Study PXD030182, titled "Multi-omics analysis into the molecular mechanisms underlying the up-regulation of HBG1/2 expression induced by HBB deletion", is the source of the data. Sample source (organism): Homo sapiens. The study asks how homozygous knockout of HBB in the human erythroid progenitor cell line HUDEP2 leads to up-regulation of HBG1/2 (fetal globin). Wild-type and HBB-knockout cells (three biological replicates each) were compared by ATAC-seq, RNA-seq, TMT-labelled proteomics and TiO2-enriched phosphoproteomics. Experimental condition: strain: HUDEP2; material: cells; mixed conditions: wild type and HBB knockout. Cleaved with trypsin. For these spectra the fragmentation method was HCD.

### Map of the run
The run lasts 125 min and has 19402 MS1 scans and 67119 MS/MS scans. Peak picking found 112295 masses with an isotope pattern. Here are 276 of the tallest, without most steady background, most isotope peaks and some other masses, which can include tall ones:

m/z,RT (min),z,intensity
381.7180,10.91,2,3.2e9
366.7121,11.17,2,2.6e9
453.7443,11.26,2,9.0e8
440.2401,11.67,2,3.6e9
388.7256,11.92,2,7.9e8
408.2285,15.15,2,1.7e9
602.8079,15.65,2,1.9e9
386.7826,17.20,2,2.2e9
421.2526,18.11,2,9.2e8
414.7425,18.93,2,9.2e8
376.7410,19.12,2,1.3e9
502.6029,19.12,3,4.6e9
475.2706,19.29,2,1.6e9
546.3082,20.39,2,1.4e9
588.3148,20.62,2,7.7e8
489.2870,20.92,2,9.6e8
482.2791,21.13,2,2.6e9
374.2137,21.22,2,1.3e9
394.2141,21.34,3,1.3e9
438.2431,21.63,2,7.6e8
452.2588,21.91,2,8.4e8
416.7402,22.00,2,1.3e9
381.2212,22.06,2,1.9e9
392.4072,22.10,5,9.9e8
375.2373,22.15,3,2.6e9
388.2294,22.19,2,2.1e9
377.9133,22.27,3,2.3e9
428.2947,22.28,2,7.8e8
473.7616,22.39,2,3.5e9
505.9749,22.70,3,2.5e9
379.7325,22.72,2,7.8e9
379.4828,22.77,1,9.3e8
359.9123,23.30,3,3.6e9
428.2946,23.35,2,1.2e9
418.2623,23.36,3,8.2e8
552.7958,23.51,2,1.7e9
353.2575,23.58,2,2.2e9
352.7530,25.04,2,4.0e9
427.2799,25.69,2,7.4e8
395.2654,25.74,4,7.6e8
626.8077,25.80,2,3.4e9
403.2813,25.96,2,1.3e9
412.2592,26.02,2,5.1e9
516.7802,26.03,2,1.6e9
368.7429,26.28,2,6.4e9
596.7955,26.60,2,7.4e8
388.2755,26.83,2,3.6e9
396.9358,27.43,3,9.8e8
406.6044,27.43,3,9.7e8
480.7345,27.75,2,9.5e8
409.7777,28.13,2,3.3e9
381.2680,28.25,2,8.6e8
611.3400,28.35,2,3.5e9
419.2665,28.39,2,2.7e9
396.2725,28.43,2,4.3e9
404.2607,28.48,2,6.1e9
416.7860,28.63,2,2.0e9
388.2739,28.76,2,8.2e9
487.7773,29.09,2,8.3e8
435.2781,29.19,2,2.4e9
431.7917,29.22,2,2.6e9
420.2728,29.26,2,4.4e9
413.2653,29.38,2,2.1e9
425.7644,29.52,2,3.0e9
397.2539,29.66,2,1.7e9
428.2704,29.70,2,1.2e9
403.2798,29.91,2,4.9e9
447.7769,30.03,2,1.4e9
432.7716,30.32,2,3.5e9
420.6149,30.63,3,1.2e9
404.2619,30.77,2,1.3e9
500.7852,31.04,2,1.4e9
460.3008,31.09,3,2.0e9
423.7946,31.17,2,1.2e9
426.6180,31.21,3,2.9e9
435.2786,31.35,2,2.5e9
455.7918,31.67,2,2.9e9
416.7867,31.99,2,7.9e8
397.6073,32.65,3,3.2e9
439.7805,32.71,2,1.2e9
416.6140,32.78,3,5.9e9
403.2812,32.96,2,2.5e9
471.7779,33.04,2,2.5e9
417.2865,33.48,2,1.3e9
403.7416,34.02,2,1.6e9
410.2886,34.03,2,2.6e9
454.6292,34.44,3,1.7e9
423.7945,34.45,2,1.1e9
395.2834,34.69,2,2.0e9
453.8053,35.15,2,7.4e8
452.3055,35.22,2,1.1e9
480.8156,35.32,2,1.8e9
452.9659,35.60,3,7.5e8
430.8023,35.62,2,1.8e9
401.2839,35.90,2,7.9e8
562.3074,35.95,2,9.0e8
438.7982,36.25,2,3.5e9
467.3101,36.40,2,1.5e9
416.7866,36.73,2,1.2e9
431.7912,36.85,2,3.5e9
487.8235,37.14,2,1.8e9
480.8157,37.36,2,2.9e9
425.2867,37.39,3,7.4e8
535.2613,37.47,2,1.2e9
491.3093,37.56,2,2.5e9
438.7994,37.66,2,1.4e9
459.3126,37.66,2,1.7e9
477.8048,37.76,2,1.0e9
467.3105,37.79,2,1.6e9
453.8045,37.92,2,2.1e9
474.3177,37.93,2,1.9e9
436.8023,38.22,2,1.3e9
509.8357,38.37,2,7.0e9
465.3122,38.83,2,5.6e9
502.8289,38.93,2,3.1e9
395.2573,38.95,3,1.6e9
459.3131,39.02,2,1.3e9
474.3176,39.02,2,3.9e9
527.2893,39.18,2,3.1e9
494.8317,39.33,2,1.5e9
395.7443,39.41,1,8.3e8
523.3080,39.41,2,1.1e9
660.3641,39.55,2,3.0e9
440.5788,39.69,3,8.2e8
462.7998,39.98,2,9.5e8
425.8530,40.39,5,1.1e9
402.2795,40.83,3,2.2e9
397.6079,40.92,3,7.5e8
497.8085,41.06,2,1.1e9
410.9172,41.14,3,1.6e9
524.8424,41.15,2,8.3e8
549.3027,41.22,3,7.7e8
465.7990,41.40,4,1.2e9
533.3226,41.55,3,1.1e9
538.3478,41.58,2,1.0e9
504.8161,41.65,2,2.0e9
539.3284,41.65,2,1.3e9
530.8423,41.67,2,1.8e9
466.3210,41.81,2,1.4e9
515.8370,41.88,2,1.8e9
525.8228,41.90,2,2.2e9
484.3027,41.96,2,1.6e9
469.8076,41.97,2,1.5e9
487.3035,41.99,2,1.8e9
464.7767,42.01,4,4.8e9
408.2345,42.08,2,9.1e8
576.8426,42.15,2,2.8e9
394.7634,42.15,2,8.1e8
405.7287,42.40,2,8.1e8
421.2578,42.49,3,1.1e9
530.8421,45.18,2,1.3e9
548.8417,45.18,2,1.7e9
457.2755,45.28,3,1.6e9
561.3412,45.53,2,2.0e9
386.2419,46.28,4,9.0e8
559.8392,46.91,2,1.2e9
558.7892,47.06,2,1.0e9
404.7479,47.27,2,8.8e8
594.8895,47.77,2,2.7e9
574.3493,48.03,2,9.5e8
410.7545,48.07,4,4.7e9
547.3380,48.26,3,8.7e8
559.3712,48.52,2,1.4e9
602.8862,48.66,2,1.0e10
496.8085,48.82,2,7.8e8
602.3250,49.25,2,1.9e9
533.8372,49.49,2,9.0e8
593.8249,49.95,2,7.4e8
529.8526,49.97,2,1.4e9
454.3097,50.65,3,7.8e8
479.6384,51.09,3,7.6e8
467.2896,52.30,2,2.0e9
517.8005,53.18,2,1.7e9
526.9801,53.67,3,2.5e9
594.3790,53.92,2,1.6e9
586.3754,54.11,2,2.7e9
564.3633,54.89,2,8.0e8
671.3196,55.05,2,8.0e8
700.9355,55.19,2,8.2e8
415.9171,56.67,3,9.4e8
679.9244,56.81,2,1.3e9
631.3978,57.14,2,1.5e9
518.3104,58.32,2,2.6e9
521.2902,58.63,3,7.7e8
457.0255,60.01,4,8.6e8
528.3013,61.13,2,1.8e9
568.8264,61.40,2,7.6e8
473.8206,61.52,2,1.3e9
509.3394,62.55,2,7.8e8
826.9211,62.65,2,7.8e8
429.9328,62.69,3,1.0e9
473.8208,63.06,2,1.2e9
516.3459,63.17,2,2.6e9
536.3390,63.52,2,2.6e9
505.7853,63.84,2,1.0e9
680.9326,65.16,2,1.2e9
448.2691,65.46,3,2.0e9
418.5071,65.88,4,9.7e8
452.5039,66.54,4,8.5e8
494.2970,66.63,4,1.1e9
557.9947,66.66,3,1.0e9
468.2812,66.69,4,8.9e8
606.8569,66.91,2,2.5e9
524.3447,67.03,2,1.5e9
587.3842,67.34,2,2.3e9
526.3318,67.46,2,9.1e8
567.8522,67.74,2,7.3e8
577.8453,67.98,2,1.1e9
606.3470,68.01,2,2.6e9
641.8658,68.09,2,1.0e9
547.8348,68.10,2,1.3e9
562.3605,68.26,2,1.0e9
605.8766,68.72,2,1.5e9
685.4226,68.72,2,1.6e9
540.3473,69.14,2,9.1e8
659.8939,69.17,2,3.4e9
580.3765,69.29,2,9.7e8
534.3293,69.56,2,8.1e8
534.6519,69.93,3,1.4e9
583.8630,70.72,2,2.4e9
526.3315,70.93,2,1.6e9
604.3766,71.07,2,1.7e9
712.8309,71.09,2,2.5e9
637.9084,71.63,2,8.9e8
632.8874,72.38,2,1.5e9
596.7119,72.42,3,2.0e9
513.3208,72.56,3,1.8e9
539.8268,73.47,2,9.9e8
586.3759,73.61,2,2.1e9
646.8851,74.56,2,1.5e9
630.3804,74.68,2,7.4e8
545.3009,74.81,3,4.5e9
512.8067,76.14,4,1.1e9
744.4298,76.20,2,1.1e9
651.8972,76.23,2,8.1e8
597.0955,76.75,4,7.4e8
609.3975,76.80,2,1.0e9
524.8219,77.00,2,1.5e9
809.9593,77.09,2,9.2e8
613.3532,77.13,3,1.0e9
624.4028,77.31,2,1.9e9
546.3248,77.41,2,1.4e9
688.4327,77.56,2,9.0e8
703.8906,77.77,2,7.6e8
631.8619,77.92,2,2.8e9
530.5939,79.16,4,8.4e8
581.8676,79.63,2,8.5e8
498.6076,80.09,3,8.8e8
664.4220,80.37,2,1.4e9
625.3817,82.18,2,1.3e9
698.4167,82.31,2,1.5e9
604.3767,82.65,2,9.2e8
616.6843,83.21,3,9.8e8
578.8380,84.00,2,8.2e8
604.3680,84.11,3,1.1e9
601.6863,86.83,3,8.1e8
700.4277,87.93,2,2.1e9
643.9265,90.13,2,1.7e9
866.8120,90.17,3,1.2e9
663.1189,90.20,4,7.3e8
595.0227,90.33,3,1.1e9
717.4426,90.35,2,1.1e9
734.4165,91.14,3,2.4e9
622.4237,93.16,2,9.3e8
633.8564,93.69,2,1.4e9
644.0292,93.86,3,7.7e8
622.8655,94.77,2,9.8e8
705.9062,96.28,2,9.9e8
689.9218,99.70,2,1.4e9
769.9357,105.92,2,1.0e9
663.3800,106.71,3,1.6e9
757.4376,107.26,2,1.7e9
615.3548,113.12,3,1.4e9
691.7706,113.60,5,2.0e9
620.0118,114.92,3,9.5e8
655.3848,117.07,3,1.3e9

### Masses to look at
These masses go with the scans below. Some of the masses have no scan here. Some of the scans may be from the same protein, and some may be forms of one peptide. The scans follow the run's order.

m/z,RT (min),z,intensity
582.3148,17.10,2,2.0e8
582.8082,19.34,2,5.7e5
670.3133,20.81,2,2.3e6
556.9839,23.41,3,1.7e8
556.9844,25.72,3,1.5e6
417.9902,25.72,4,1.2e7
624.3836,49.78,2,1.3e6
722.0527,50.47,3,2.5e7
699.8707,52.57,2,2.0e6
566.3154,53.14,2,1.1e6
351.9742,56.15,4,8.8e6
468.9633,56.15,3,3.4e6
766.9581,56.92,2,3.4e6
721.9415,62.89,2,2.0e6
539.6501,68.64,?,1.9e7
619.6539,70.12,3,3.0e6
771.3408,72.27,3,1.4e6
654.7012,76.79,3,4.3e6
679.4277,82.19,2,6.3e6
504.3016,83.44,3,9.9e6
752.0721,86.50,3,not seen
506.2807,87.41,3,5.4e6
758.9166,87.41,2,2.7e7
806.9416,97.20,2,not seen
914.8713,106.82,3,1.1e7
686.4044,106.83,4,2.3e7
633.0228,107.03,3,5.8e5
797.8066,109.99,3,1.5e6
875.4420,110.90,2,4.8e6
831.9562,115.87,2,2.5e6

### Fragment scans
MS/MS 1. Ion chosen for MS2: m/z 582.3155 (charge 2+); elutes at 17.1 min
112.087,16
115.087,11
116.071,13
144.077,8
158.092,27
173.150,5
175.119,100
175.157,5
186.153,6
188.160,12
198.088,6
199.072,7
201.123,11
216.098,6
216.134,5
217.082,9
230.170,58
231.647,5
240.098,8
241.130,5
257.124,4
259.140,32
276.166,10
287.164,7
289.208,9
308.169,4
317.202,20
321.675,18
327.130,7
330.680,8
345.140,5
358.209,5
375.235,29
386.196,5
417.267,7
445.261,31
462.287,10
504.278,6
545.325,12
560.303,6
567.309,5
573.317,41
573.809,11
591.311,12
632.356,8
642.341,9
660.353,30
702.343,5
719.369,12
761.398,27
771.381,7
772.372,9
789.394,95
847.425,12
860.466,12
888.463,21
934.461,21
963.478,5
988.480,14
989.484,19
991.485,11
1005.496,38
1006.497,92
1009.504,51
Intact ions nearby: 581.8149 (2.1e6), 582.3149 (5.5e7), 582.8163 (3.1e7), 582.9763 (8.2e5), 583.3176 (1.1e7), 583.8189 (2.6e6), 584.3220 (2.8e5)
Putative peptide: [+229.1629]-SQQSEVTR
Certainty: 0.99
Protein: SH3 domain-binding glutamic acid-rich-like protein 3 (SH3BGRL3, Q9H299)
Annotation: 112.09 (imm(R-17)); 158.09 (y1-17); 175.12 (y1); 198.09 (int. QS-18); 199.07 (int. SE-18); 201.12 (int. VT); 216.10 (int. QS); 217.08 (int. SE); 230.17 (intact tag); 257.12 (int. QQ); 259.14 (y2-17); 276.17 (y2); 289.21 (a1); 317.20 (b1); 327.13 (int. QSE-18); 345.14 (int. QSE); 358.21 (y3-17); 375.24 (y3); 417.27 (a2); 445.26 (b2); 504.28 (y4); 545.33 (a3); 573.32 (b3); 591.31 (y5); 632.36 (a4); 642.34 (b4-18); 660.35 (b4); 702.34 (y6-17); 719.37 (y6); 761.40 (a5); 771.38 (b5-18); 772.37 (b5-17); 789.39 (b5); 847.43 (y7); 860.47 (a6); 888.46 (b6)

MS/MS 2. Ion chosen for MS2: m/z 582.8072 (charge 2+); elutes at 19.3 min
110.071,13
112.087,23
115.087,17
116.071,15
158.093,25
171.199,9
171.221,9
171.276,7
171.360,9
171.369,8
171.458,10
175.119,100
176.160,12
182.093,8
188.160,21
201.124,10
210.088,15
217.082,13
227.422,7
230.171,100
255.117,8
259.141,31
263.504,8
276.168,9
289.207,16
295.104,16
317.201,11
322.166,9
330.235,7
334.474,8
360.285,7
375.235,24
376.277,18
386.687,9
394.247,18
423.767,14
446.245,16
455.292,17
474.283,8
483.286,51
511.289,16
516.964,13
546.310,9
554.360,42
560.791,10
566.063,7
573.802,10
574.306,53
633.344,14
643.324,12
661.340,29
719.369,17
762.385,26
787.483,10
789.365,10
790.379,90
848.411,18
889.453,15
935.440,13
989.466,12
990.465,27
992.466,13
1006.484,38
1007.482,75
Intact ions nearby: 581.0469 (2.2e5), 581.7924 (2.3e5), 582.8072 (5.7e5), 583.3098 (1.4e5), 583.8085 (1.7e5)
Against scan 1, this peptide measures about 0.98 Da heavier. Recurring here: scan 1's b1, y1, y2, y3 and y6. Shifted by that mass: scan 1's b2 to 446.25, b3 to 574.31, b4 to 661.34, b5 to 790.38, b6 to 889.45.
Putative peptide: [+229.1629]-SQ[+0.9840]QSEVTR
Certainty: 0.99
Protein: SH3 domain-binding glutamic acid-rich-like protein 3 (SH3BGRL3, Q9H299)
Annotation: 112.09 (imm(R-17)); 158.09 (y1-17); 175.12 (y1); 230.17 (intact tag); 259.14 (y2-17); 276.17 (y2); 289.21 (a1); 317.20 (b1); 375.24 (y3); 446.25 (b2); 546.31 (a3); 573.80 (precursor-18^2); 574.31 (b3); 633.34 (a4); 643.32 (b4-18); 661.34 (b4); 719.37 (y6); 762.39 (a5); 790.38 (b5); 848.41 (y7); 889.45 (b6)

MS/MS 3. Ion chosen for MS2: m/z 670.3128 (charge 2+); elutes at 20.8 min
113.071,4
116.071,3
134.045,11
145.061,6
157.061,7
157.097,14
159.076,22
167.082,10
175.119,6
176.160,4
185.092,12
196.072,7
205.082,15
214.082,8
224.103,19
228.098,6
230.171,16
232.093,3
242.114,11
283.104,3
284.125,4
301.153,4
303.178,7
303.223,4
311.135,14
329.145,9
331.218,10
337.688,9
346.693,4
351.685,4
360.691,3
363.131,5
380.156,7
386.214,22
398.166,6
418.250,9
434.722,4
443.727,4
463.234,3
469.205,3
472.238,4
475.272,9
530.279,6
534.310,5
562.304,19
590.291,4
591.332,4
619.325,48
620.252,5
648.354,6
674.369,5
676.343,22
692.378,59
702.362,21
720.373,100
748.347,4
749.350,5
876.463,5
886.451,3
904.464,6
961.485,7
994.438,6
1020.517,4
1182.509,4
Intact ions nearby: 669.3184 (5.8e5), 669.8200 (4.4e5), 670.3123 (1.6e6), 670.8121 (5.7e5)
Putative peptide: [+229.1629]-TSGSGTPSGSSAD
Certainty: 0.99
Protein: Ubiquitin carboxyl-terminal hydrolase 24 (USP24, Q9UPU5)
Annotation: 134.05 (y1); 205.08 (y2); 214.08 (int. SGS-18); 224.10 (int. PSG-18); 230.17 (intact tag); 232.09 (int. SGS); 242.11 (int. PSG); 303.22 (a1); 329.15 (int. PSGS); 331.22 (b1); 418.25 (b2); 475.27 (b3); 534.31 (a4); 562.30 (b4); 591.33 (a5); 619.33 (b5); 620.25 (y7); 692.38 (a6); 702.36 (b6-18); 720.37 (b6); 876.46 (a8); 886.45 (b8-18); 904.46 (b8); 961.49 (b9)

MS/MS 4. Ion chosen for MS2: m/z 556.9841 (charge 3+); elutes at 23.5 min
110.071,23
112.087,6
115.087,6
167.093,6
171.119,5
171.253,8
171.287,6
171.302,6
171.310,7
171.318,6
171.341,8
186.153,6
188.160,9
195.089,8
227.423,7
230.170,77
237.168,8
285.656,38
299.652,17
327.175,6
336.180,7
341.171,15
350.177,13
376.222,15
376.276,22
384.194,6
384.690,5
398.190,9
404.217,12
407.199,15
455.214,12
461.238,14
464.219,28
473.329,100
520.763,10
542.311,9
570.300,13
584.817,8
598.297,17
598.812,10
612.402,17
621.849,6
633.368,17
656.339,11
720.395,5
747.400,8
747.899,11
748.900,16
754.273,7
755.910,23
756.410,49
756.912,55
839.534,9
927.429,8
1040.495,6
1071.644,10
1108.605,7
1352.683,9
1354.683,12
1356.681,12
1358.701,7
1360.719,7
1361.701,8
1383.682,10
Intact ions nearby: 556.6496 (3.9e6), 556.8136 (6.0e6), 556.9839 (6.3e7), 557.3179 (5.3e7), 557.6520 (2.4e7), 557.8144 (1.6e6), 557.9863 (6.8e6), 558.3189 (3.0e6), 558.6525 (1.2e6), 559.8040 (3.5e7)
Putative peptide: [+229.1629]-C[+71.0371]GHTNNLRPK[+229.1629]
Certainty: 0.90
Protein: Ubiquitin-ribosomal protein eL40 fusion protein (UBA52, P62987)
Annotation: 110.07 (imm(H)); 112.09 (imm(R-17)); 167.09 (int. GH-28); 195.09 (int. GH); 230.17 (intact tag); 237.17 (y2^2); 299.65 (b3^2); 341.17 (b4-18^2); 350.18 (b4^2); 376.22 (a1); 376.28 (y1); 398.19 (b5-18^2); 404.22 (b1); 407.20 (b5^2); 455.21 (b6-18^2); 461.24 (b2); 464.22 (b6^2); 473.33 (y2); 520.76 (b7^2); 570.30 (a3); 598.30 (b3); 598.81 (b8^2); 612.40 (y3-17); 633.37 (y9^2); 839.53 (y5-17); 927.43 (b6); 1071.64 (y7)

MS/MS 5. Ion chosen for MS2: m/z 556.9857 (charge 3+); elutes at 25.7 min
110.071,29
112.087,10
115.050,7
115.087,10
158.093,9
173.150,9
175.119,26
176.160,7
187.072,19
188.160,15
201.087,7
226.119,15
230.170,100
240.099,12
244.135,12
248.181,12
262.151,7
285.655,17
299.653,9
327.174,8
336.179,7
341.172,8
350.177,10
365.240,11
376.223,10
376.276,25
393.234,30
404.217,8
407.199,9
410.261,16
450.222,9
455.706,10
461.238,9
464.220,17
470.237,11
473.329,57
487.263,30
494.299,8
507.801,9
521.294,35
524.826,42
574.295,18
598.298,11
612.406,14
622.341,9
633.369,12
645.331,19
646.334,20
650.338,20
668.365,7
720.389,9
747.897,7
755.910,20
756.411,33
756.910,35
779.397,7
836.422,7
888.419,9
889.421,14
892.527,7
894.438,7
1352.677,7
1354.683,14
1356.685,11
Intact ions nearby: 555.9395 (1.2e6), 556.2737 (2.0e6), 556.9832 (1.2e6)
Same precursor as scan 4, but 2 min later. The peaks in common include scan 4's b3, b3^2, b4^2, b5^2, b6^2, y1, y2 and y9^2.
Putative peptide: [+229.1629]-C[+71.0371]GHTNNLRPK[+229.1629]
Certainty: 0.90
Protein: Ubiquitin-ribosomal protein eL40 fusion protein (UBA52, P62987)
Annotation: 110.07 (imm(H)); 112.09 (imm(R-17)); 230.17 (intact tag); 299.65 (b3^2); 341.17 (b4-18^2); 350.18 (b4^2); 376.22 (a1); 376.28 (y1); 404.22 (b1); 407.20 (b5^2); 455.71 (b6-17^2); 461.24 (b2); 464.22 (b6^2); 473.33 (y2); 598.30 (b3); 612.41 (y3-17); 633.37 (y9^2)
Likely interfering peptide: [+229.1629]-YQEQGGEASPQSR, 3+, precursor 555.94. Ions: 175.12 (y1); 262.15 (y2); 487.26 (y4); 521.29 (b2); 574.30 (y5); 645.33 (y6); 650.34 (b3); 888.42 (y9)

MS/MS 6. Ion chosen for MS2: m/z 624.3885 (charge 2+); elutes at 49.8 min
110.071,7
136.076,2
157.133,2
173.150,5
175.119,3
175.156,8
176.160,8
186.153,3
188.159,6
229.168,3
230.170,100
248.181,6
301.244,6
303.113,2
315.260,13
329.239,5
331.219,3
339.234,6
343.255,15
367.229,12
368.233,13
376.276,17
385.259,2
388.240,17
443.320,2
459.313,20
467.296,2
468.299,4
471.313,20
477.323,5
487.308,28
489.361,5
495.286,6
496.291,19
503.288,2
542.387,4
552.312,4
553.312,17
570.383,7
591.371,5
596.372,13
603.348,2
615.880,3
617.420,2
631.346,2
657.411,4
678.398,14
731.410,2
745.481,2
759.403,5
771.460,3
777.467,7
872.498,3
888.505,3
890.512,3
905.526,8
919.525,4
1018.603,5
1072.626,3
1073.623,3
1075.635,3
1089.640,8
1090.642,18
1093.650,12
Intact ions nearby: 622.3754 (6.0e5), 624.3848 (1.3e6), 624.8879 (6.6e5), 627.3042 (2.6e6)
Putative peptide: [+229.1629]-IQVSNTK[+229.1629]
Certainty: 0.99
Protein: Bridge-like lipid transfer protein family member 3B (BLTP3B, A0JNW5)
Annotation: 230.17 (intact tag); 315.26 (a1); 343.26 (b1); 376.28 (y1); 443.32 (a2); 459.31 (y2-18); 471.31 (b2); 477.32 (y2); 542.39 (a3); 570.38 (b3); 591.37 (y3); 615.88 (precursor-17^2); 657.41 (b4); 678.40 (y4); 771.46 (b5); 777.47 (y5); 872.50 (b6); 888.51 (y6-17); 905.53 (y6)

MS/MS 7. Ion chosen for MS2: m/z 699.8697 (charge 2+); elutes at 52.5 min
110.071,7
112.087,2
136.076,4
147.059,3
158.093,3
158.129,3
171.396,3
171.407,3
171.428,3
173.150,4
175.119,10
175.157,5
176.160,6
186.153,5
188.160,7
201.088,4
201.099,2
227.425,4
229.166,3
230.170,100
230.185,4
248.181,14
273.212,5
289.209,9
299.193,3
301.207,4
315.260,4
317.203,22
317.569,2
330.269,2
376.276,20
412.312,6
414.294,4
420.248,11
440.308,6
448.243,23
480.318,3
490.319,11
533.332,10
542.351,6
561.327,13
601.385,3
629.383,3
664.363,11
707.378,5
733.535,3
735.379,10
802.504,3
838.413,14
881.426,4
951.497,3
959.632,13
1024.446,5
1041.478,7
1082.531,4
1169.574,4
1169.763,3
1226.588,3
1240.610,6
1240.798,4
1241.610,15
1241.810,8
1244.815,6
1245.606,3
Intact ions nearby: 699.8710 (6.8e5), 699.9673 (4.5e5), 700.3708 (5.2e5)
Putative peptide: [+229.1629]-SMIC[+71.0371]C[+71.0371]NK[+229.1629]
Certainty: 0.90
Protein: Bridge-like lipid transfer protein family member 3B (BLTP3B, A0JNW5)
Annotation: 230.17 (intact tag); 289.21 (a1); 317.20 (b1); 376.28 (y1); 420.25 (a2); 448.24 (b2); 490.32 (y2); 533.33 (a3); 561.33 (b3); 664.36 (y3); 707.38 (a4); 735.38 (b4); 838.41 (y4); 951.50 (y5); 1082.53 (y6)

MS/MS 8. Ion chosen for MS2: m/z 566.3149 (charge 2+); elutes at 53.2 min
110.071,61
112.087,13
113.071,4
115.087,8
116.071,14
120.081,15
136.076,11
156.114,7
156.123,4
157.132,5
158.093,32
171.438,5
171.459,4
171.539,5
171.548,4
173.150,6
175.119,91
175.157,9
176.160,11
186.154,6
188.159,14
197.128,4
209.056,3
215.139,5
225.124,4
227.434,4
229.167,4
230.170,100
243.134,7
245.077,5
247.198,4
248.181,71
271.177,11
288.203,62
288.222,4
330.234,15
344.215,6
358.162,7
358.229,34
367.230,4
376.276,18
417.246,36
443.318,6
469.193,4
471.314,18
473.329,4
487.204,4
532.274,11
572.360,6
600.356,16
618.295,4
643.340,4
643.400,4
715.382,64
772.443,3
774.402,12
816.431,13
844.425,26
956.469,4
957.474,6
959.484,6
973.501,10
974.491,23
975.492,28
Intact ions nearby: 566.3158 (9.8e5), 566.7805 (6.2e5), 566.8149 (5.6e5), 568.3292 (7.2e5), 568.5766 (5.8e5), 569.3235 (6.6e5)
Putative peptide: [+229.1629]-QLEDELR
Certainty: 0.99
Protein: Protein Hook homolog 2 (HOOK2, Q96ED9)
Annotation: 112.09 (imm(R-17)); 158.09 (y1-17); 175.12 (y1); 215.14 (int. LE-28); 225.12 (int. LE-18); 230.17 (intact tag); 243.13 (int. LE); 245.08 (int. ED); 271.18 (y2-17); 288.20 (y2); 330.23 (a1); 358.16 (int. LED); 358.23 (b1); 417.25 (y3); 443.32 (a2); 471.31 (b2); 487.20 (int. LEDE); 532.27 (y4); 572.36 (a3); 600.36 (b3); 715.38 (b4); 774.40 (y6); 816.43 (a5); 844.43 (b5)

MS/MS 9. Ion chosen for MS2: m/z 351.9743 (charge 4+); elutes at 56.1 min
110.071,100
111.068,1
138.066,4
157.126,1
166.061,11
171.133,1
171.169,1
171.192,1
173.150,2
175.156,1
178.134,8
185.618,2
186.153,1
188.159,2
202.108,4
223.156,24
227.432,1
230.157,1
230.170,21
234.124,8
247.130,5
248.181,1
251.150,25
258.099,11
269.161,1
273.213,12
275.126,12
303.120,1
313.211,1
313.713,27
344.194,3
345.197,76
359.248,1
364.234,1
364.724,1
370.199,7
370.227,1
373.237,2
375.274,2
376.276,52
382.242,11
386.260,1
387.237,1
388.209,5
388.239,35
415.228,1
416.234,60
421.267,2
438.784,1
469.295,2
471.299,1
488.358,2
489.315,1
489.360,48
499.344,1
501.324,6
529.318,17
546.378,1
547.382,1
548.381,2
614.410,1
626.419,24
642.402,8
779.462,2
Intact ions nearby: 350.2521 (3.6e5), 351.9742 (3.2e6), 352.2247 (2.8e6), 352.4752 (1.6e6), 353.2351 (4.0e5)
Putative peptide: [+229.1629]-DALLHHIK[+229.1629]
Certainty: 0.99
Protein: Bridge-like lipid transfer protein family member 3B (BLTP3B, A0JNW5)
Annotation: 110.07 (imm(H)); 223.16 (int. LH-28); 230.17 (intact tag); 247.13 (int. HH-28); 251.15 (int. LH); 275.13 (int. HH); 313.71 (y3^2); 345.20 (b1); 359.25 (y1-17); 364.23 (int. LLH); 376.28 (y1); 382.24 (y4^2); 388.21 (int. LHH); 388.24 (a2); 416.23 (b2); 438.78 (y5^2); 489.36 (y2); 501.32 (a3); 529.32 (b3); 614.41 (a4); 626.42 (y3); 642.40 (b4); 779.46 (b5)

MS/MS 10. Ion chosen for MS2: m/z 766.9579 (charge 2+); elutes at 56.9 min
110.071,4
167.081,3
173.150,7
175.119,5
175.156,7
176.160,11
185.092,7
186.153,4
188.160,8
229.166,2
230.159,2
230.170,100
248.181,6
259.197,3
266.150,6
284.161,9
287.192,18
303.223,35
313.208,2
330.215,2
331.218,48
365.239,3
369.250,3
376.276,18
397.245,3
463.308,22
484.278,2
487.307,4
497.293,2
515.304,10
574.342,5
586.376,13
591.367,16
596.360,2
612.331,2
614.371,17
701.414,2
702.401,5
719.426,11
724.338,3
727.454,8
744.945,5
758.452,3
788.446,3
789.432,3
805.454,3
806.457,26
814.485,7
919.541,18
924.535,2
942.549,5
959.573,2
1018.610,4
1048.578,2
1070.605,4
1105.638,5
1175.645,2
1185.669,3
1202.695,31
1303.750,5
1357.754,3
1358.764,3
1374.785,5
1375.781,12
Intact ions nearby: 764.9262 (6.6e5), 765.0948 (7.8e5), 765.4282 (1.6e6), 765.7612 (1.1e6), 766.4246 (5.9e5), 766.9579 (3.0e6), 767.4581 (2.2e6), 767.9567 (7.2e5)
Putative peptide: [+229.1629]-TPSVLSQQSK[+229.1629]
Certainty: 0.99
Protein: Bridge-like lipid transfer protein family member 3B (BLTP3B, A0JNW5)
Annotation: 167.08 (int. PS-18); 185.09 (int. PS); 230.17 (intact tag); 266.15 (int. PSV-18); 284.16 (int. PSV); 303.22 (a1); 331.22 (b1); 376.28 (y1); 397.25 (int. PSVL); 463.31 (y2); 484.28 (int. PSVLS); 487.31 (a3); 497.29 (b3-18); 515.30 (b3); 574.34 (y3-17); 586.38 (a4); 591.37 (y3); 596.36 (b4-18); 614.37 (b4); 701.41 (y4-18); 702.40 (y4-17); 719.43 (y4); 727.45 (b5); 788.45 (y5-18); 789.43 (y5-17); 806.46 (y5); 814.49 (b6); 919.54 (y6); 924.54 (b7-18); 942.55 (b7); 1018.61 (y7); 1070.61 (b8); 1105.64 (y8); 1185.67 (y9-17); 1202.70 (y9)

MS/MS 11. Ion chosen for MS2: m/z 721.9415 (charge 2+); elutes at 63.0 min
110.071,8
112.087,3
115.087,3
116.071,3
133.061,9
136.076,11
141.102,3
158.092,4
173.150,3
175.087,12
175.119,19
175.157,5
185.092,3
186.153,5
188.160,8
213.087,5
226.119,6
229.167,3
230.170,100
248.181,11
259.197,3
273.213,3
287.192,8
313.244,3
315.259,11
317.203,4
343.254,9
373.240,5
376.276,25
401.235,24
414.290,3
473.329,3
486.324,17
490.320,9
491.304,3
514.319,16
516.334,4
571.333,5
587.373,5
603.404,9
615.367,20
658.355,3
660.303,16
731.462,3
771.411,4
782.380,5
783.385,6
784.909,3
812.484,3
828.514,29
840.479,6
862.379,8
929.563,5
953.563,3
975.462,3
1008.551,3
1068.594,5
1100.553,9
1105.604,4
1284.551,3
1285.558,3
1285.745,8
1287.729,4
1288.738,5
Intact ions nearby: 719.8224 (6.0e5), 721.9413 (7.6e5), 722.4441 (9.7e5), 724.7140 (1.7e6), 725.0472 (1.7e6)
Putative peptide: [+229.1629]-GNITPQLNK[+229.1629]
Certainty: 0.99
Protein: Bridge-like lipid transfer protein family member 3B (BLTP3B, A0JNW5)
Annotation: 230.17 (intact tag); 259.20 (a1); 287.19 (b1); 373.24 (a2); 376.28 (y1); 401.24 (b2); 486.32 (a3); 490.32 (y2); 514.32 (b3); 587.37 (a4); 603.40 (y3); 615.37 (b4); 731.46 (y4); 812.48 (a6); 828.51 (y5); 840.48 (b6); 929.56 (y6); 953.56 (b7)

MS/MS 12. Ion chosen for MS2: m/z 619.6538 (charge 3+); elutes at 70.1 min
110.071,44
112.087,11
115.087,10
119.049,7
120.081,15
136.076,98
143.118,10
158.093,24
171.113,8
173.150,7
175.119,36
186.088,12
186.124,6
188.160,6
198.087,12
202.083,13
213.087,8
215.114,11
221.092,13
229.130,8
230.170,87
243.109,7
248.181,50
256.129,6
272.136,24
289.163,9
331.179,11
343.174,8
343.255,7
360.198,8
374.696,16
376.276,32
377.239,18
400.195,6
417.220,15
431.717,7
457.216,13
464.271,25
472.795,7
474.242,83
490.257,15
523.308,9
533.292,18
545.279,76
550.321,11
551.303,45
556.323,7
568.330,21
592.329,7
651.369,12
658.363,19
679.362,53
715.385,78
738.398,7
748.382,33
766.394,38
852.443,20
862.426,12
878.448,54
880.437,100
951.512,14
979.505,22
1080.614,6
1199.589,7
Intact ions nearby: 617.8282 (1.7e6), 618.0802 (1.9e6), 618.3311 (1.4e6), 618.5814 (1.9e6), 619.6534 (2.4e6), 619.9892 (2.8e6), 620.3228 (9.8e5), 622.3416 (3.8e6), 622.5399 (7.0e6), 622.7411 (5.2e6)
Putative peptide: [+229.1629]-FSSQSNVYGLAGGAGGR
Certainty: 0.99
Protein: KICSTOR complex protein kaptin (KPTN, Q9Y664)
Annotation: 112.09 (imm(R-17)); 120.08 (imm(F)); 136.08 (imm(Y)); 143.12 (int. GL-28); 158.09 (y1-17); 171.11 (int. GL); 175.12 (y1); 186.09 (int. AGG); 202.08 (int. SN); 215.11 (y2-17); 221.09 (int. YG); 230.17 (intact tag); 243.11 (int. GGAG); 272.14 (y3-17); 289.16 (y3); 343.17 (y4-17); 360.20 (y4); 377.24 (b1); 400.20 (y5-17); 417.22 (y5); 457.22 (y6-17); 464.27 (b2); 474.24 (y6); 523.31 (a3); 533.29 (b3-18); 545.28 (y7); 551.30 (b3); 651.37 (a4); 658.36 (y8); 679.36 (b4); 715.39 (y9); 738.40 (a5); 748.38 (b5-18); 766.39 (b5); 852.44 (a6); 862.43 (b6-18); 878.45 (y10); 880.44 (b6); 951.51 (a7); 979.51 (b7); 1199.59 (b9)

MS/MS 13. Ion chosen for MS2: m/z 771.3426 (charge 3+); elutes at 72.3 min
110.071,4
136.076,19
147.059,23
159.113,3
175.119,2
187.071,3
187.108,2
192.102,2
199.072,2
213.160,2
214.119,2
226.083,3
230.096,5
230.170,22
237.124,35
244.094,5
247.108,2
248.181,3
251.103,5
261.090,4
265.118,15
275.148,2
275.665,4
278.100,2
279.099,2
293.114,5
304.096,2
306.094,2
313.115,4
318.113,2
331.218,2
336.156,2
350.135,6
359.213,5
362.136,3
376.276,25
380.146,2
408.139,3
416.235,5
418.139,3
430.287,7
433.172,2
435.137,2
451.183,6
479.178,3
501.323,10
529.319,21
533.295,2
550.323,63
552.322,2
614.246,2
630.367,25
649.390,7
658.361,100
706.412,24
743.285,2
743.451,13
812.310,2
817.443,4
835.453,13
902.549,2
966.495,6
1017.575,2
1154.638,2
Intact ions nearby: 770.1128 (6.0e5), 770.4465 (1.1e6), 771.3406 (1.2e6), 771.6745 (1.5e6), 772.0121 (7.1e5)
Putative peptide: TYADYESVNEC[+71.0371]MEGVC[+71.0371]K[+229.1629]
Certainty: 0.90
Protein: Enhancer of rudimentary homolog (ERH, P84090)
Annotation: 136.08 (imm(Y)); 159.11 (int. SV-28); 187.07 (int. AD); 187.11 (int. SV); 214.12 (int. VN); 226.08 (int. NE-18); 230.17 (intact tag); 237.12 (a2); 244.09 (int. NE); 247.11 (b2-18); 251.10 (int. DY-28); 261.09 (int. ME); 265.12 (b2); 275.67 (y2^2); 278.10 (int. C[+71.0371]M-28); 279.10 (int. DY); 293.11 (int. YE); 304.10 (int. EC[+71.0371]); 306.09 (int. C[+71.0371]M); 318.11 (int. MEG); 336.16 (b3); 350.14 (int. YAD); 362.14 (int. YES-18); 376.28 (y1); 380.15 (int. YES); 408.14 (int. DYE); 418.14 (int. NEC[+71.0371]); 433.17 (b4-18); 435.14 (int. EC[+71.0371]M); 451.18 (b4); 479.18 (int. ADYE); 533.30 (y2-17); 550.32 (y2); 614.25 (b5); 649.39 (y3); 706.41 (y4); 743.29 (b6); 812.31 (b7-18); 817.44 (y5-18); 835.45 (y5); 966.50 (y6)

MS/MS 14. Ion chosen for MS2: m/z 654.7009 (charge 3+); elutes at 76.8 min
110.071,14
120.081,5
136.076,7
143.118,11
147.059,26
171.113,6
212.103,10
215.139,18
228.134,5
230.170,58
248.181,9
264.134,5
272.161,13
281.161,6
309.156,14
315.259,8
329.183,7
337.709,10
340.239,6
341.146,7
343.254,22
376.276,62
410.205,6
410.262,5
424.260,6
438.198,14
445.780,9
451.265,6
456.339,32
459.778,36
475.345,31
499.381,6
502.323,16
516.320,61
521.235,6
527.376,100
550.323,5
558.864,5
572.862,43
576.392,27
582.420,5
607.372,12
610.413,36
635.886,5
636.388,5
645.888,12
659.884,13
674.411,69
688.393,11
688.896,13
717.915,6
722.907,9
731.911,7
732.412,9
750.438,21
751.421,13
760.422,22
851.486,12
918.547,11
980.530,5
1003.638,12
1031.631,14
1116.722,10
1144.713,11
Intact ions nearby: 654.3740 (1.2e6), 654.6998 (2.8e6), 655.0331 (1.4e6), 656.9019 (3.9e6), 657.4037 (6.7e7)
Putative peptide: [+229.1629]-LLAM[+15.9949]PPNETC[+71.0371]TVK[+229.1629]
Certainty: 0.90
Protein: HBS1-like protein (HBS1L, Q9Y450)
Annotation: 230.17 (intact tag); 309.16 (int. PPN); 315.26 (a1); 341.15 (int. PNE); 343.25 (b1); 376.28 (y1); 438.20 (int. PPNE); 456.34 (b2); 475.35 (y2); 499.38 (a3); 527.38 (b3); 576.39 (y3); 610.41 (b4-64); 674.41 (b4); 750.44 (y4); 851.49 (y5); 980.53 (y6)

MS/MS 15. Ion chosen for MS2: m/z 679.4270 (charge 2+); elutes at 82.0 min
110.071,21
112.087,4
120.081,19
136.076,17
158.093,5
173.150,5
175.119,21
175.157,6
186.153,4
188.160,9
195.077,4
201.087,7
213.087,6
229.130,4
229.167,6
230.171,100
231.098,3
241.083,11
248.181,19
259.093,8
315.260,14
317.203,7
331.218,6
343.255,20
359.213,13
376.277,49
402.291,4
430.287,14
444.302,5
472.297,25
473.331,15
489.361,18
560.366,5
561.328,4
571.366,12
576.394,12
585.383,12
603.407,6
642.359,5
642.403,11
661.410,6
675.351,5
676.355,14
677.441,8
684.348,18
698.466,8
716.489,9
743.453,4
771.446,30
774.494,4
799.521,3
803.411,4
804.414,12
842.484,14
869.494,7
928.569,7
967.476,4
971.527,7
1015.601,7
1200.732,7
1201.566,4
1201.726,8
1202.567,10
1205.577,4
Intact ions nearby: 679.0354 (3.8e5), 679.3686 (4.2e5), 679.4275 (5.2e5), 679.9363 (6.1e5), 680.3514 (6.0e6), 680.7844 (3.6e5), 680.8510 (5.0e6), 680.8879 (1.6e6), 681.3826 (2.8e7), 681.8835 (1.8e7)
Putative peptide: [+229.1629]-ISPDLNIK[+229.1629]
Certainty: 0.99
Protein: Cell division cycle-associated protein 2 (CDCA2, Q69YH5)
Annotation: 230.17 (intact tag); 315.26 (a1); 343.26 (b1); 376.28 (y1); 402.29 (a2); 430.29 (b2); 489.36 (y2); 603.41 (y3); 716.49 (y4); 869.49 (b6); 928.57 (y6); 1015.60 (y7)
Likely interfering peptide: [+229.1629]-SLMDQYFAR, 2+, precursor 680.35. Ions: 175.12 (y1); 561.33 (b3); 676.36 (b4); 684.35 (y5); 804.41 (b5); 967.48 (b6)

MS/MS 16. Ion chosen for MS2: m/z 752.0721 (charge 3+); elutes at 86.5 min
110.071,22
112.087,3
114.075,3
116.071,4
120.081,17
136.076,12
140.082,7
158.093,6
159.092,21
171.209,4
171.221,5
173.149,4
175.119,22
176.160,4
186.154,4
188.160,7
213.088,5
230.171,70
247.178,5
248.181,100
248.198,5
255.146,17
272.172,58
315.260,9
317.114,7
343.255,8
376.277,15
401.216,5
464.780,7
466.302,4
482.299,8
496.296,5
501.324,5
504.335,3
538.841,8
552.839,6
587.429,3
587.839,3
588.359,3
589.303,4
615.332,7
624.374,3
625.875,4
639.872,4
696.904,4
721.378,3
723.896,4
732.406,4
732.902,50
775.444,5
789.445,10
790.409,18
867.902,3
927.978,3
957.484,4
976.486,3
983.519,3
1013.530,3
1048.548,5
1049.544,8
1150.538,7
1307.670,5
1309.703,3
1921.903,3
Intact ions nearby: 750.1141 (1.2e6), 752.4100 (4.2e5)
Putative peptide: unassigned

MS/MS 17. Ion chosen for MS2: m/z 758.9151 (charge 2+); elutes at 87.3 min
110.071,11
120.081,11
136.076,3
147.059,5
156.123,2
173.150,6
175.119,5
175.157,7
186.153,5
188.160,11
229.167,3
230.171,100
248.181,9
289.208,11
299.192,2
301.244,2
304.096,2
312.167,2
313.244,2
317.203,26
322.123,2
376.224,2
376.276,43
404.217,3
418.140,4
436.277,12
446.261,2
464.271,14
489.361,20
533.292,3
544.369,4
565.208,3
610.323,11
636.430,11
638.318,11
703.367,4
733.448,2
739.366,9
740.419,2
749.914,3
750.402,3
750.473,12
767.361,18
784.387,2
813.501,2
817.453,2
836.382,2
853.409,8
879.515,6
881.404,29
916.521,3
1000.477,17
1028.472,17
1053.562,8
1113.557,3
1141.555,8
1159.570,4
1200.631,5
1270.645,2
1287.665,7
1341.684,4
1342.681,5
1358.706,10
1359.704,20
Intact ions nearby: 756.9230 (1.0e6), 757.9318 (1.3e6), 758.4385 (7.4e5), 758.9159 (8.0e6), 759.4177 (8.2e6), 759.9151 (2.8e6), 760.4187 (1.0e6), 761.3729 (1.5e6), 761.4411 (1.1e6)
Putative peptide: [+229.1629]-SFC[+71.0371]ENFLK[+229.1629]
Certainty: 0.90
Protein: Ubiquitin carboxyl-terminal hydrolase 24 (USP24, Q9UPU5)
Annotation: 120.08 (imm(F)); 230.17 (intact tag); 289.21 (a1); 304.10 (int. C[+71.0371]E); 317.20 (b1); 322.12 (int. FC[+71.0371]); 376.28 (y1); 418.14 (int. C[+71.0371]EN); 436.28 (a2); 446.26 (b2-18); 464.27 (b2); 489.36 (y2); 565.21 (int. FC[+71.0371]EN); 610.32 (a3); 636.43 (y3); 638.32 (b3); 733.45 (y4-17); 739.37 (a4); 749.91 (precursor-18^2); 750.40 (precursor-17^2); 750.47 (y4); 767.36 (b4); 853.41 (a5); 879.52 (y5); 881.40 (b5); 1000.48 (a6); 1028.47 (b6); 1053.56 (y6); 1113.56 (a7); 1141.56 (b7); 1200.63 (y7)

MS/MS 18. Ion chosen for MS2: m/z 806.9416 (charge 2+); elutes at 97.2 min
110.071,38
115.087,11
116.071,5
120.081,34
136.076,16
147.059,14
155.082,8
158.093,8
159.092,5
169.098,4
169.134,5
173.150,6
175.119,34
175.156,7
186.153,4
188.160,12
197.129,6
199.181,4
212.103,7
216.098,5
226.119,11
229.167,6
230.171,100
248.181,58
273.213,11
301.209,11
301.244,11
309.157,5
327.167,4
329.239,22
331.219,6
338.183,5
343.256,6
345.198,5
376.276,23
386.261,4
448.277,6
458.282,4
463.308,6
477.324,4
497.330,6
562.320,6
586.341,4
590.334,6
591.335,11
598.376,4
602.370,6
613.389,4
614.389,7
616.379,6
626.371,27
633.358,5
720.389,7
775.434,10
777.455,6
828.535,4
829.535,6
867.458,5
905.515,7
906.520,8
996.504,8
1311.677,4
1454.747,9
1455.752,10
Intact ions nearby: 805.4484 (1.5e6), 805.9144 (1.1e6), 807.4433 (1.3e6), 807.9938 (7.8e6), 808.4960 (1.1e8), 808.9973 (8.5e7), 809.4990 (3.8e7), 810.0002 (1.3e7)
Putative peptide: [+229.1629]-AFNASFELSQLR as its M+1 isotope
Certainty: 0.99
Protein: Bridge-like lipid transfer protein family member 3B (BLTP3B, A0JNW5)
Annotation: 120.08 (imm(F)); 158.09 (y1-17); 175.12 (y1); 230.17 (intact tag); 273.21 (a1); 301.21 (b1); 448.28 (b2); 562.32 (b3); 616.38 (y5); 633.36 (b4); 720.39 (b5); 867.46 (b6); 996.50 (b7); 1311.68 (y11)

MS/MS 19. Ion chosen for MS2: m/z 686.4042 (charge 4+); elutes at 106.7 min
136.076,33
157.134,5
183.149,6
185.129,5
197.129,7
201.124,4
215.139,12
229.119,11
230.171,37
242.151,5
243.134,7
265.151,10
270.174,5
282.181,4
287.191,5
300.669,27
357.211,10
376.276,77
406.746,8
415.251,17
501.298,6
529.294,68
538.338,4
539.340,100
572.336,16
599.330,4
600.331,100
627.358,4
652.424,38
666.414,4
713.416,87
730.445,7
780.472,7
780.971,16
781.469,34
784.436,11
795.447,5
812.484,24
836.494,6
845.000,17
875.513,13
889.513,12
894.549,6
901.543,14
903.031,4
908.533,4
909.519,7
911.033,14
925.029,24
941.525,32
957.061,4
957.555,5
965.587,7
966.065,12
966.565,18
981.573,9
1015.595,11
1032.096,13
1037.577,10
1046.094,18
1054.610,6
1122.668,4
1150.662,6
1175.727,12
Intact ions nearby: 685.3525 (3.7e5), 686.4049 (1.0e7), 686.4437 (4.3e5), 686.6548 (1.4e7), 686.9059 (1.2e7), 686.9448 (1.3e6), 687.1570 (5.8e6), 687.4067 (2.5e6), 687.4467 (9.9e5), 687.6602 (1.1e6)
Putative peptide: [+229.1629]-GQNALVELQTQRPIALELYK[+229.1629]
Certainty: 0.99
Protein: HBS1-like protein (HBS1L, Q9Y450)
Annotation: 136.08 (imm(Y)); 157.13 (int. AL-28); 185.13 (int. AL); 201.12 (int. VE-28); 215.14 (int. EL-28); 229.12 (int. VE); 230.17 (intact tag); 242.15 (int. LQ); 243.13 (int. EL); 270.17 (y2^2); 282.18 (int. PIA); 287.19 (b1); 376.28 (y1); 415.25 (b2); 501.30 (a3); 529.29 (b3); 539.34 (y2); 572.34 (a4); 600.33 (b4); 652.42 (y3); 666.41 (y9^2); 713.42 (b5); 730.45 (y10^2); 780.97 (y11^2); 781.47 (y4); 784.44 (b12^2); 812.48 (b6); 836.49 (y12-17^2); 845.00 (y12^2); 889.51 (b14^2); 894.55 (y5); 901.54 (y13^2); 925.03 (b15^2); 941.53 (b7); 957.06 (y14-18^2); 957.56 (y14-17^2); 965.59 (y6); 966.07 (y14^2); 966.57 (y14^2 isotope); 981.57 (b16^2); 1015.60 (y15^2); 1037.58 (b8-17); 1046.09 (b17^2); 1054.61 (b8); 1175.73 (y8)

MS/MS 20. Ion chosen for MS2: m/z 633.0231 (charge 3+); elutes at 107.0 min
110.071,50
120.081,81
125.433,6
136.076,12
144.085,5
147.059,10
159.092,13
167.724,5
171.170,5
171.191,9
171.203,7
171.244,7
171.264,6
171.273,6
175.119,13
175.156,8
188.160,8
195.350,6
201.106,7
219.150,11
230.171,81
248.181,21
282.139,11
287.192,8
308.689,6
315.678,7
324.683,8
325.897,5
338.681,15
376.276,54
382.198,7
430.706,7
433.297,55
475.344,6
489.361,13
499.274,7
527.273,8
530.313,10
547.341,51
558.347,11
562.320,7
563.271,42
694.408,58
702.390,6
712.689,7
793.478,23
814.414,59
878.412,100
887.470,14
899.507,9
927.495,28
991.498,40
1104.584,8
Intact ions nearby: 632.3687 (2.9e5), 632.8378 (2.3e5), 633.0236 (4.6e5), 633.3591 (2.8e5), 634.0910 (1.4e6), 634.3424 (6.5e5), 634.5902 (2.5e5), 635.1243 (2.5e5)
Putative peptide: [+229.1629]-GM[+15.9949]ELSDLIVFNGK[+229.1629]
Certainty: 0.99
Protein: Soluble calcium-activated nucleotidase 1 (CANT1, Q8WVQ1)
Annotation: 120.08 (imm(F)); 230.17 (intact tag); 287.19 (b1); 376.28 (y1); 433.30 (y2); 499.27 (b3-64); 530.31 (y3-17); 547.34 (y3); 563.27 (b3); 694.41 (y4); 793.48 (y5); 814.41 (b6-64); 878.41 (b6); 927.50 (b7-64); 991.50 (b7); 1104.58 (b8)

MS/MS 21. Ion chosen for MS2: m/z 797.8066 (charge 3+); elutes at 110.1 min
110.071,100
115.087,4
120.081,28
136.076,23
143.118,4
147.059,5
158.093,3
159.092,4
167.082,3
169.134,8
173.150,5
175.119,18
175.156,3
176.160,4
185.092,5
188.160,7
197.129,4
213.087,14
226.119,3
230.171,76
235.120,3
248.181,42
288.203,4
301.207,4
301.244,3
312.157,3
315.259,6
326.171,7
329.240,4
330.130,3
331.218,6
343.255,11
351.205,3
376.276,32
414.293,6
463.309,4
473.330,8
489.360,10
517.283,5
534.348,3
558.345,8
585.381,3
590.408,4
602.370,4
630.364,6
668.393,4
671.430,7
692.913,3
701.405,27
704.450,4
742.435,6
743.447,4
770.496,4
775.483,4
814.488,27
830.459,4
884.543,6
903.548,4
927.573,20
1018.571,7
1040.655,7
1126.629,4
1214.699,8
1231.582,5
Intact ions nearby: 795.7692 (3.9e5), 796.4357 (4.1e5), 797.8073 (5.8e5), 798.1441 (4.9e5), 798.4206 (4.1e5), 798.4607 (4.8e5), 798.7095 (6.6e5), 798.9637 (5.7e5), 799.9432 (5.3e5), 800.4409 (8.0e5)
Putative peptide: [+229.1629]-SAELALLLHPVDQANTLK[+229.1629]
Certainty: 0.99
Protein: Bridge-like lipid transfer protein family member 3B (BLTP3B, A0JNW5)
Annotation: 110.07 (imm(H)); 230.17 (intact tag); 312.16 (int. PVD); 376.28 (y1); 489.36 (y2); 517.28 (b3); 590.41 (y3); 602.37 (a4); 630.36 (b4); 701.41 (b5); 704.45 (y4); 775.48 (y5); 814.49 (b6); 903.55 (y6); 927.57 (b7); 1018.57 (y7); 1040.66 (b8); 1214.70 (y9)

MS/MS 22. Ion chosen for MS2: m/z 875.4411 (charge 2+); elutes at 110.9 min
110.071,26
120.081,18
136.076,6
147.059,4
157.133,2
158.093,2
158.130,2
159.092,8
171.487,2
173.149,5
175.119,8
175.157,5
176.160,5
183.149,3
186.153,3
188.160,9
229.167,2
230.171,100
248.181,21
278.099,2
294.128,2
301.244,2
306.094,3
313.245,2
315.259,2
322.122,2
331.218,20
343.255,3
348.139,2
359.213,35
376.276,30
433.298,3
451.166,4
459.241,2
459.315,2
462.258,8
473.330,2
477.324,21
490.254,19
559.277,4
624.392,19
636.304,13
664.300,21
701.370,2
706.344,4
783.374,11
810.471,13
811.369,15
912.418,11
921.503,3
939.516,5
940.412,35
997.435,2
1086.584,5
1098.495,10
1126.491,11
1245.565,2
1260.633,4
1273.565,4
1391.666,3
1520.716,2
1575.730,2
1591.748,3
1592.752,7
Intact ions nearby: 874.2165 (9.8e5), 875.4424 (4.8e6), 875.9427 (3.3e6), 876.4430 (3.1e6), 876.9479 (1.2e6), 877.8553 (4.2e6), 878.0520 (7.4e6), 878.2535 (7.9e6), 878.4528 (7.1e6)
Putative peptide: [+229.1629]-EMC[+71.0371]FEWFTK[+229.1629]
Certainty: 0.90
Protein: Ubiquitin carboxyl-terminal hydrolase 24 (USP24, Q9UPU5)
Annotation: 120.08 (imm(F)); 159.09 (imm(W)); 230.17 (intact tag); 278.10 (int. MC[+71.0371]-28); 294.13 (int. C[+71.0371]F-28); 306.09 (int. MC[+71.0371]); 322.12 (int. C[+71.0371]F); 331.22 (a1); 359.21 (b1); 376.28 (y1); 451.17 (int. C[+71.0371]FE); 459.32 (y2-18); 462.26 (a2); 477.32 (y2); 490.25 (b2); 624.39 (y3); 636.30 (a3); 664.30 (b3); 783.37 (a4); 810.47 (y4); 811.37 (b4); 912.42 (a5); 921.50 (y5-18); 939.52 (y5); 940.41 (b5); 1086.58 (y6); 1098.50 (a6); 1126.49 (b6); 1245.57 (a7); 1260.63 (y7); 1273.57 (b7); 1391.67 (y8)

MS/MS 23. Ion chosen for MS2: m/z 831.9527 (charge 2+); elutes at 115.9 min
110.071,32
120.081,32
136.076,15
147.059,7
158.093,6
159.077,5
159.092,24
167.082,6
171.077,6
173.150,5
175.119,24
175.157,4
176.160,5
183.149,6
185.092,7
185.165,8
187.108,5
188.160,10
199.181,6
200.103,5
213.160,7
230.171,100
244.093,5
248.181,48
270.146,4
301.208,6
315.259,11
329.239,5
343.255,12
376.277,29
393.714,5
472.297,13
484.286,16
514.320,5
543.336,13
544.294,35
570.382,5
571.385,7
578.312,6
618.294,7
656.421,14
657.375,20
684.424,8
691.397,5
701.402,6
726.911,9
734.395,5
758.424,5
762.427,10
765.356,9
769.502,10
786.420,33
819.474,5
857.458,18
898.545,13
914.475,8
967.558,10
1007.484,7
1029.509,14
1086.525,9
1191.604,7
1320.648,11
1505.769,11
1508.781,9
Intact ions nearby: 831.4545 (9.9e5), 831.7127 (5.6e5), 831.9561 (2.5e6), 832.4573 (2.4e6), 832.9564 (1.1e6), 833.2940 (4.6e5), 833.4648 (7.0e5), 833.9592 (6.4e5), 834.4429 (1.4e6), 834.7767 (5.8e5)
Putative peptide: [+229.1629]-IEAILEC[+71.0371]LSSER
Certainty: 0.90
Protein: Zinc finger MYM-type protein 1 (ZMYM1, Q5SVZ6)
Annotation: 158.09 (y1-17); 175.12 (y1); 230.17 (intact tag); 315.26 (a1); 343.26 (b1); 472.30 (b2); 543.34 (b3); 656.42 (b4); 765.36 (y6); 769.50 (b5); 898.55 (b6); 1007.48 (y8); 1191.60 (y10); 1320.65 (y11)

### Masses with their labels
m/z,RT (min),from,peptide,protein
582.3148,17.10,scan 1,[+229.1629]-SQQSEVTR,SH3BGRL3
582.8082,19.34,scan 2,[+229.1629]-SQ[+0.9840]QSEVTR,SH3BGRL3
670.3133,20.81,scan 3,[+229.1629]-TSGSGTPSGSSAD,USP24
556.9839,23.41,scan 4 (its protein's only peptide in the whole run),[+229.1629]-C[+71.0371]GHTNNLRPK[+229.1629],UBA52 (rests on one peptide)
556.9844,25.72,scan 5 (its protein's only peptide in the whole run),[+229.1629]-C[+71.0371]GHTNNLRPK[+229.1629],UBA52 (rests on one peptide)
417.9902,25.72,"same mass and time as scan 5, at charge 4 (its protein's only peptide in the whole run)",[+229.1629]-C[+71.0371]GHTNNLRPK[+229.1629],UBA52 (rests on one peptide)
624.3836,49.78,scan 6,[+229.1629]-IQVSNTK[+229.1629],BLTP3B
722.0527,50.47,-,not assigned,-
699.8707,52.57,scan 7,[+229.1629]-SMIC[+71.0371]C[+71.0371]NK[+229.1629],BLTP3B
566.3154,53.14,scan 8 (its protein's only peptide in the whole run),[+229.1629]-QLEDELR,HOOK2 (rests on one peptide)
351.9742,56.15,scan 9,[+229.1629]-DALLHHIK[+229.1629],BLTP3B
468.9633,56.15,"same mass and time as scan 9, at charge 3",[+229.1629]-DALLHHIK[+229.1629],BLTP3B
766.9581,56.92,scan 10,[+229.1629]-TPSVLSQQSK[+229.1629],BLTP3B
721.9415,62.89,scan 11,[+229.1629]-GNITPQLNK[+229.1629],BLTP3B
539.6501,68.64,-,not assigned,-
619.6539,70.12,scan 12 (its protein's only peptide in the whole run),[+229.1629]-FSSQSNVYGLAGGAGGR,KPTN (rests on one peptide)
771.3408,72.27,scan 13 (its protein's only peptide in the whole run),TYADYESVNEC[+71.0371]MEGVC[+71.0371]K[+229.1629],ERH (rests on one peptide)
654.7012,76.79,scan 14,[+229.1629]-LLAM[+15.9949]PPNETC[+71.0371]TVK[+229.1629],HBS1L
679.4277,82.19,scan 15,[+229.1629]-ISPDLNIK[+229.1629],CDCA2
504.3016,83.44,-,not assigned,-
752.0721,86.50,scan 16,not assigned,-
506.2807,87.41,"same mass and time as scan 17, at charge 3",[+229.1629]-SFC[+71.0371]ENFLK[+229.1629],USP24
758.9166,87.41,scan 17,[+229.1629]-SFC[+71.0371]ENFLK[+229.1629],USP24
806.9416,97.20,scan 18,[+229.1629]-AFNASFELSQLR as its M+1 isotope,BLTP3B
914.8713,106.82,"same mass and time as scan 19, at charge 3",[+229.1629]-GQNALVELQTQRPIALELYK[+229.1629],HBS1L
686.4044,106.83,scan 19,[+229.1629]-GQNALVELQTQRPIALELYK[+229.1629],HBS1L
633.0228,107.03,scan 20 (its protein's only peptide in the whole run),[+229.1629]-GM[+15.9949]ELSDLIVFNGK[+229.1629],CANT1 (rests on one peptide)
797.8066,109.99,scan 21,[+229.1629]-SAELALLLHPVDQANTLK[+229.1629],BLTP3B
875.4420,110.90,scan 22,[+229.1629]-EMC[+71.0371]FEWFTK[+229.1629],USP24
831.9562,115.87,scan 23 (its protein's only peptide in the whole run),[+229.1629]-IEAILEC[+71.0371]LSSER,ZMYM1 (rests on one peptide)

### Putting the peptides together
- Scans 3, 17 and 22: 3 peptides of Ubiquitin carboxyl-terminal hydrolase 24 (USP24, Q9UPU5). These scans cover residues 750-758, 1034-1046 and 1200-1207 of its 2620 residues.
- Scans 6, 7, 9, 10, 11, 18 and 21: 7 peptides of Bridge-like lipid transfer protein family member 3B (BLTP3B, A0JNW5). These scans cover residues 140-151, 441-450, 482-488, 674-682, 866-883, 1314-1320 and 1452-1459 of its 1464 residues.
- Scans 14 and 19: 2 peptides of HBS1-like protein (HBS1L, Q9Y450). These scans cover residues 520-532 and 638-657 of its 684 residues.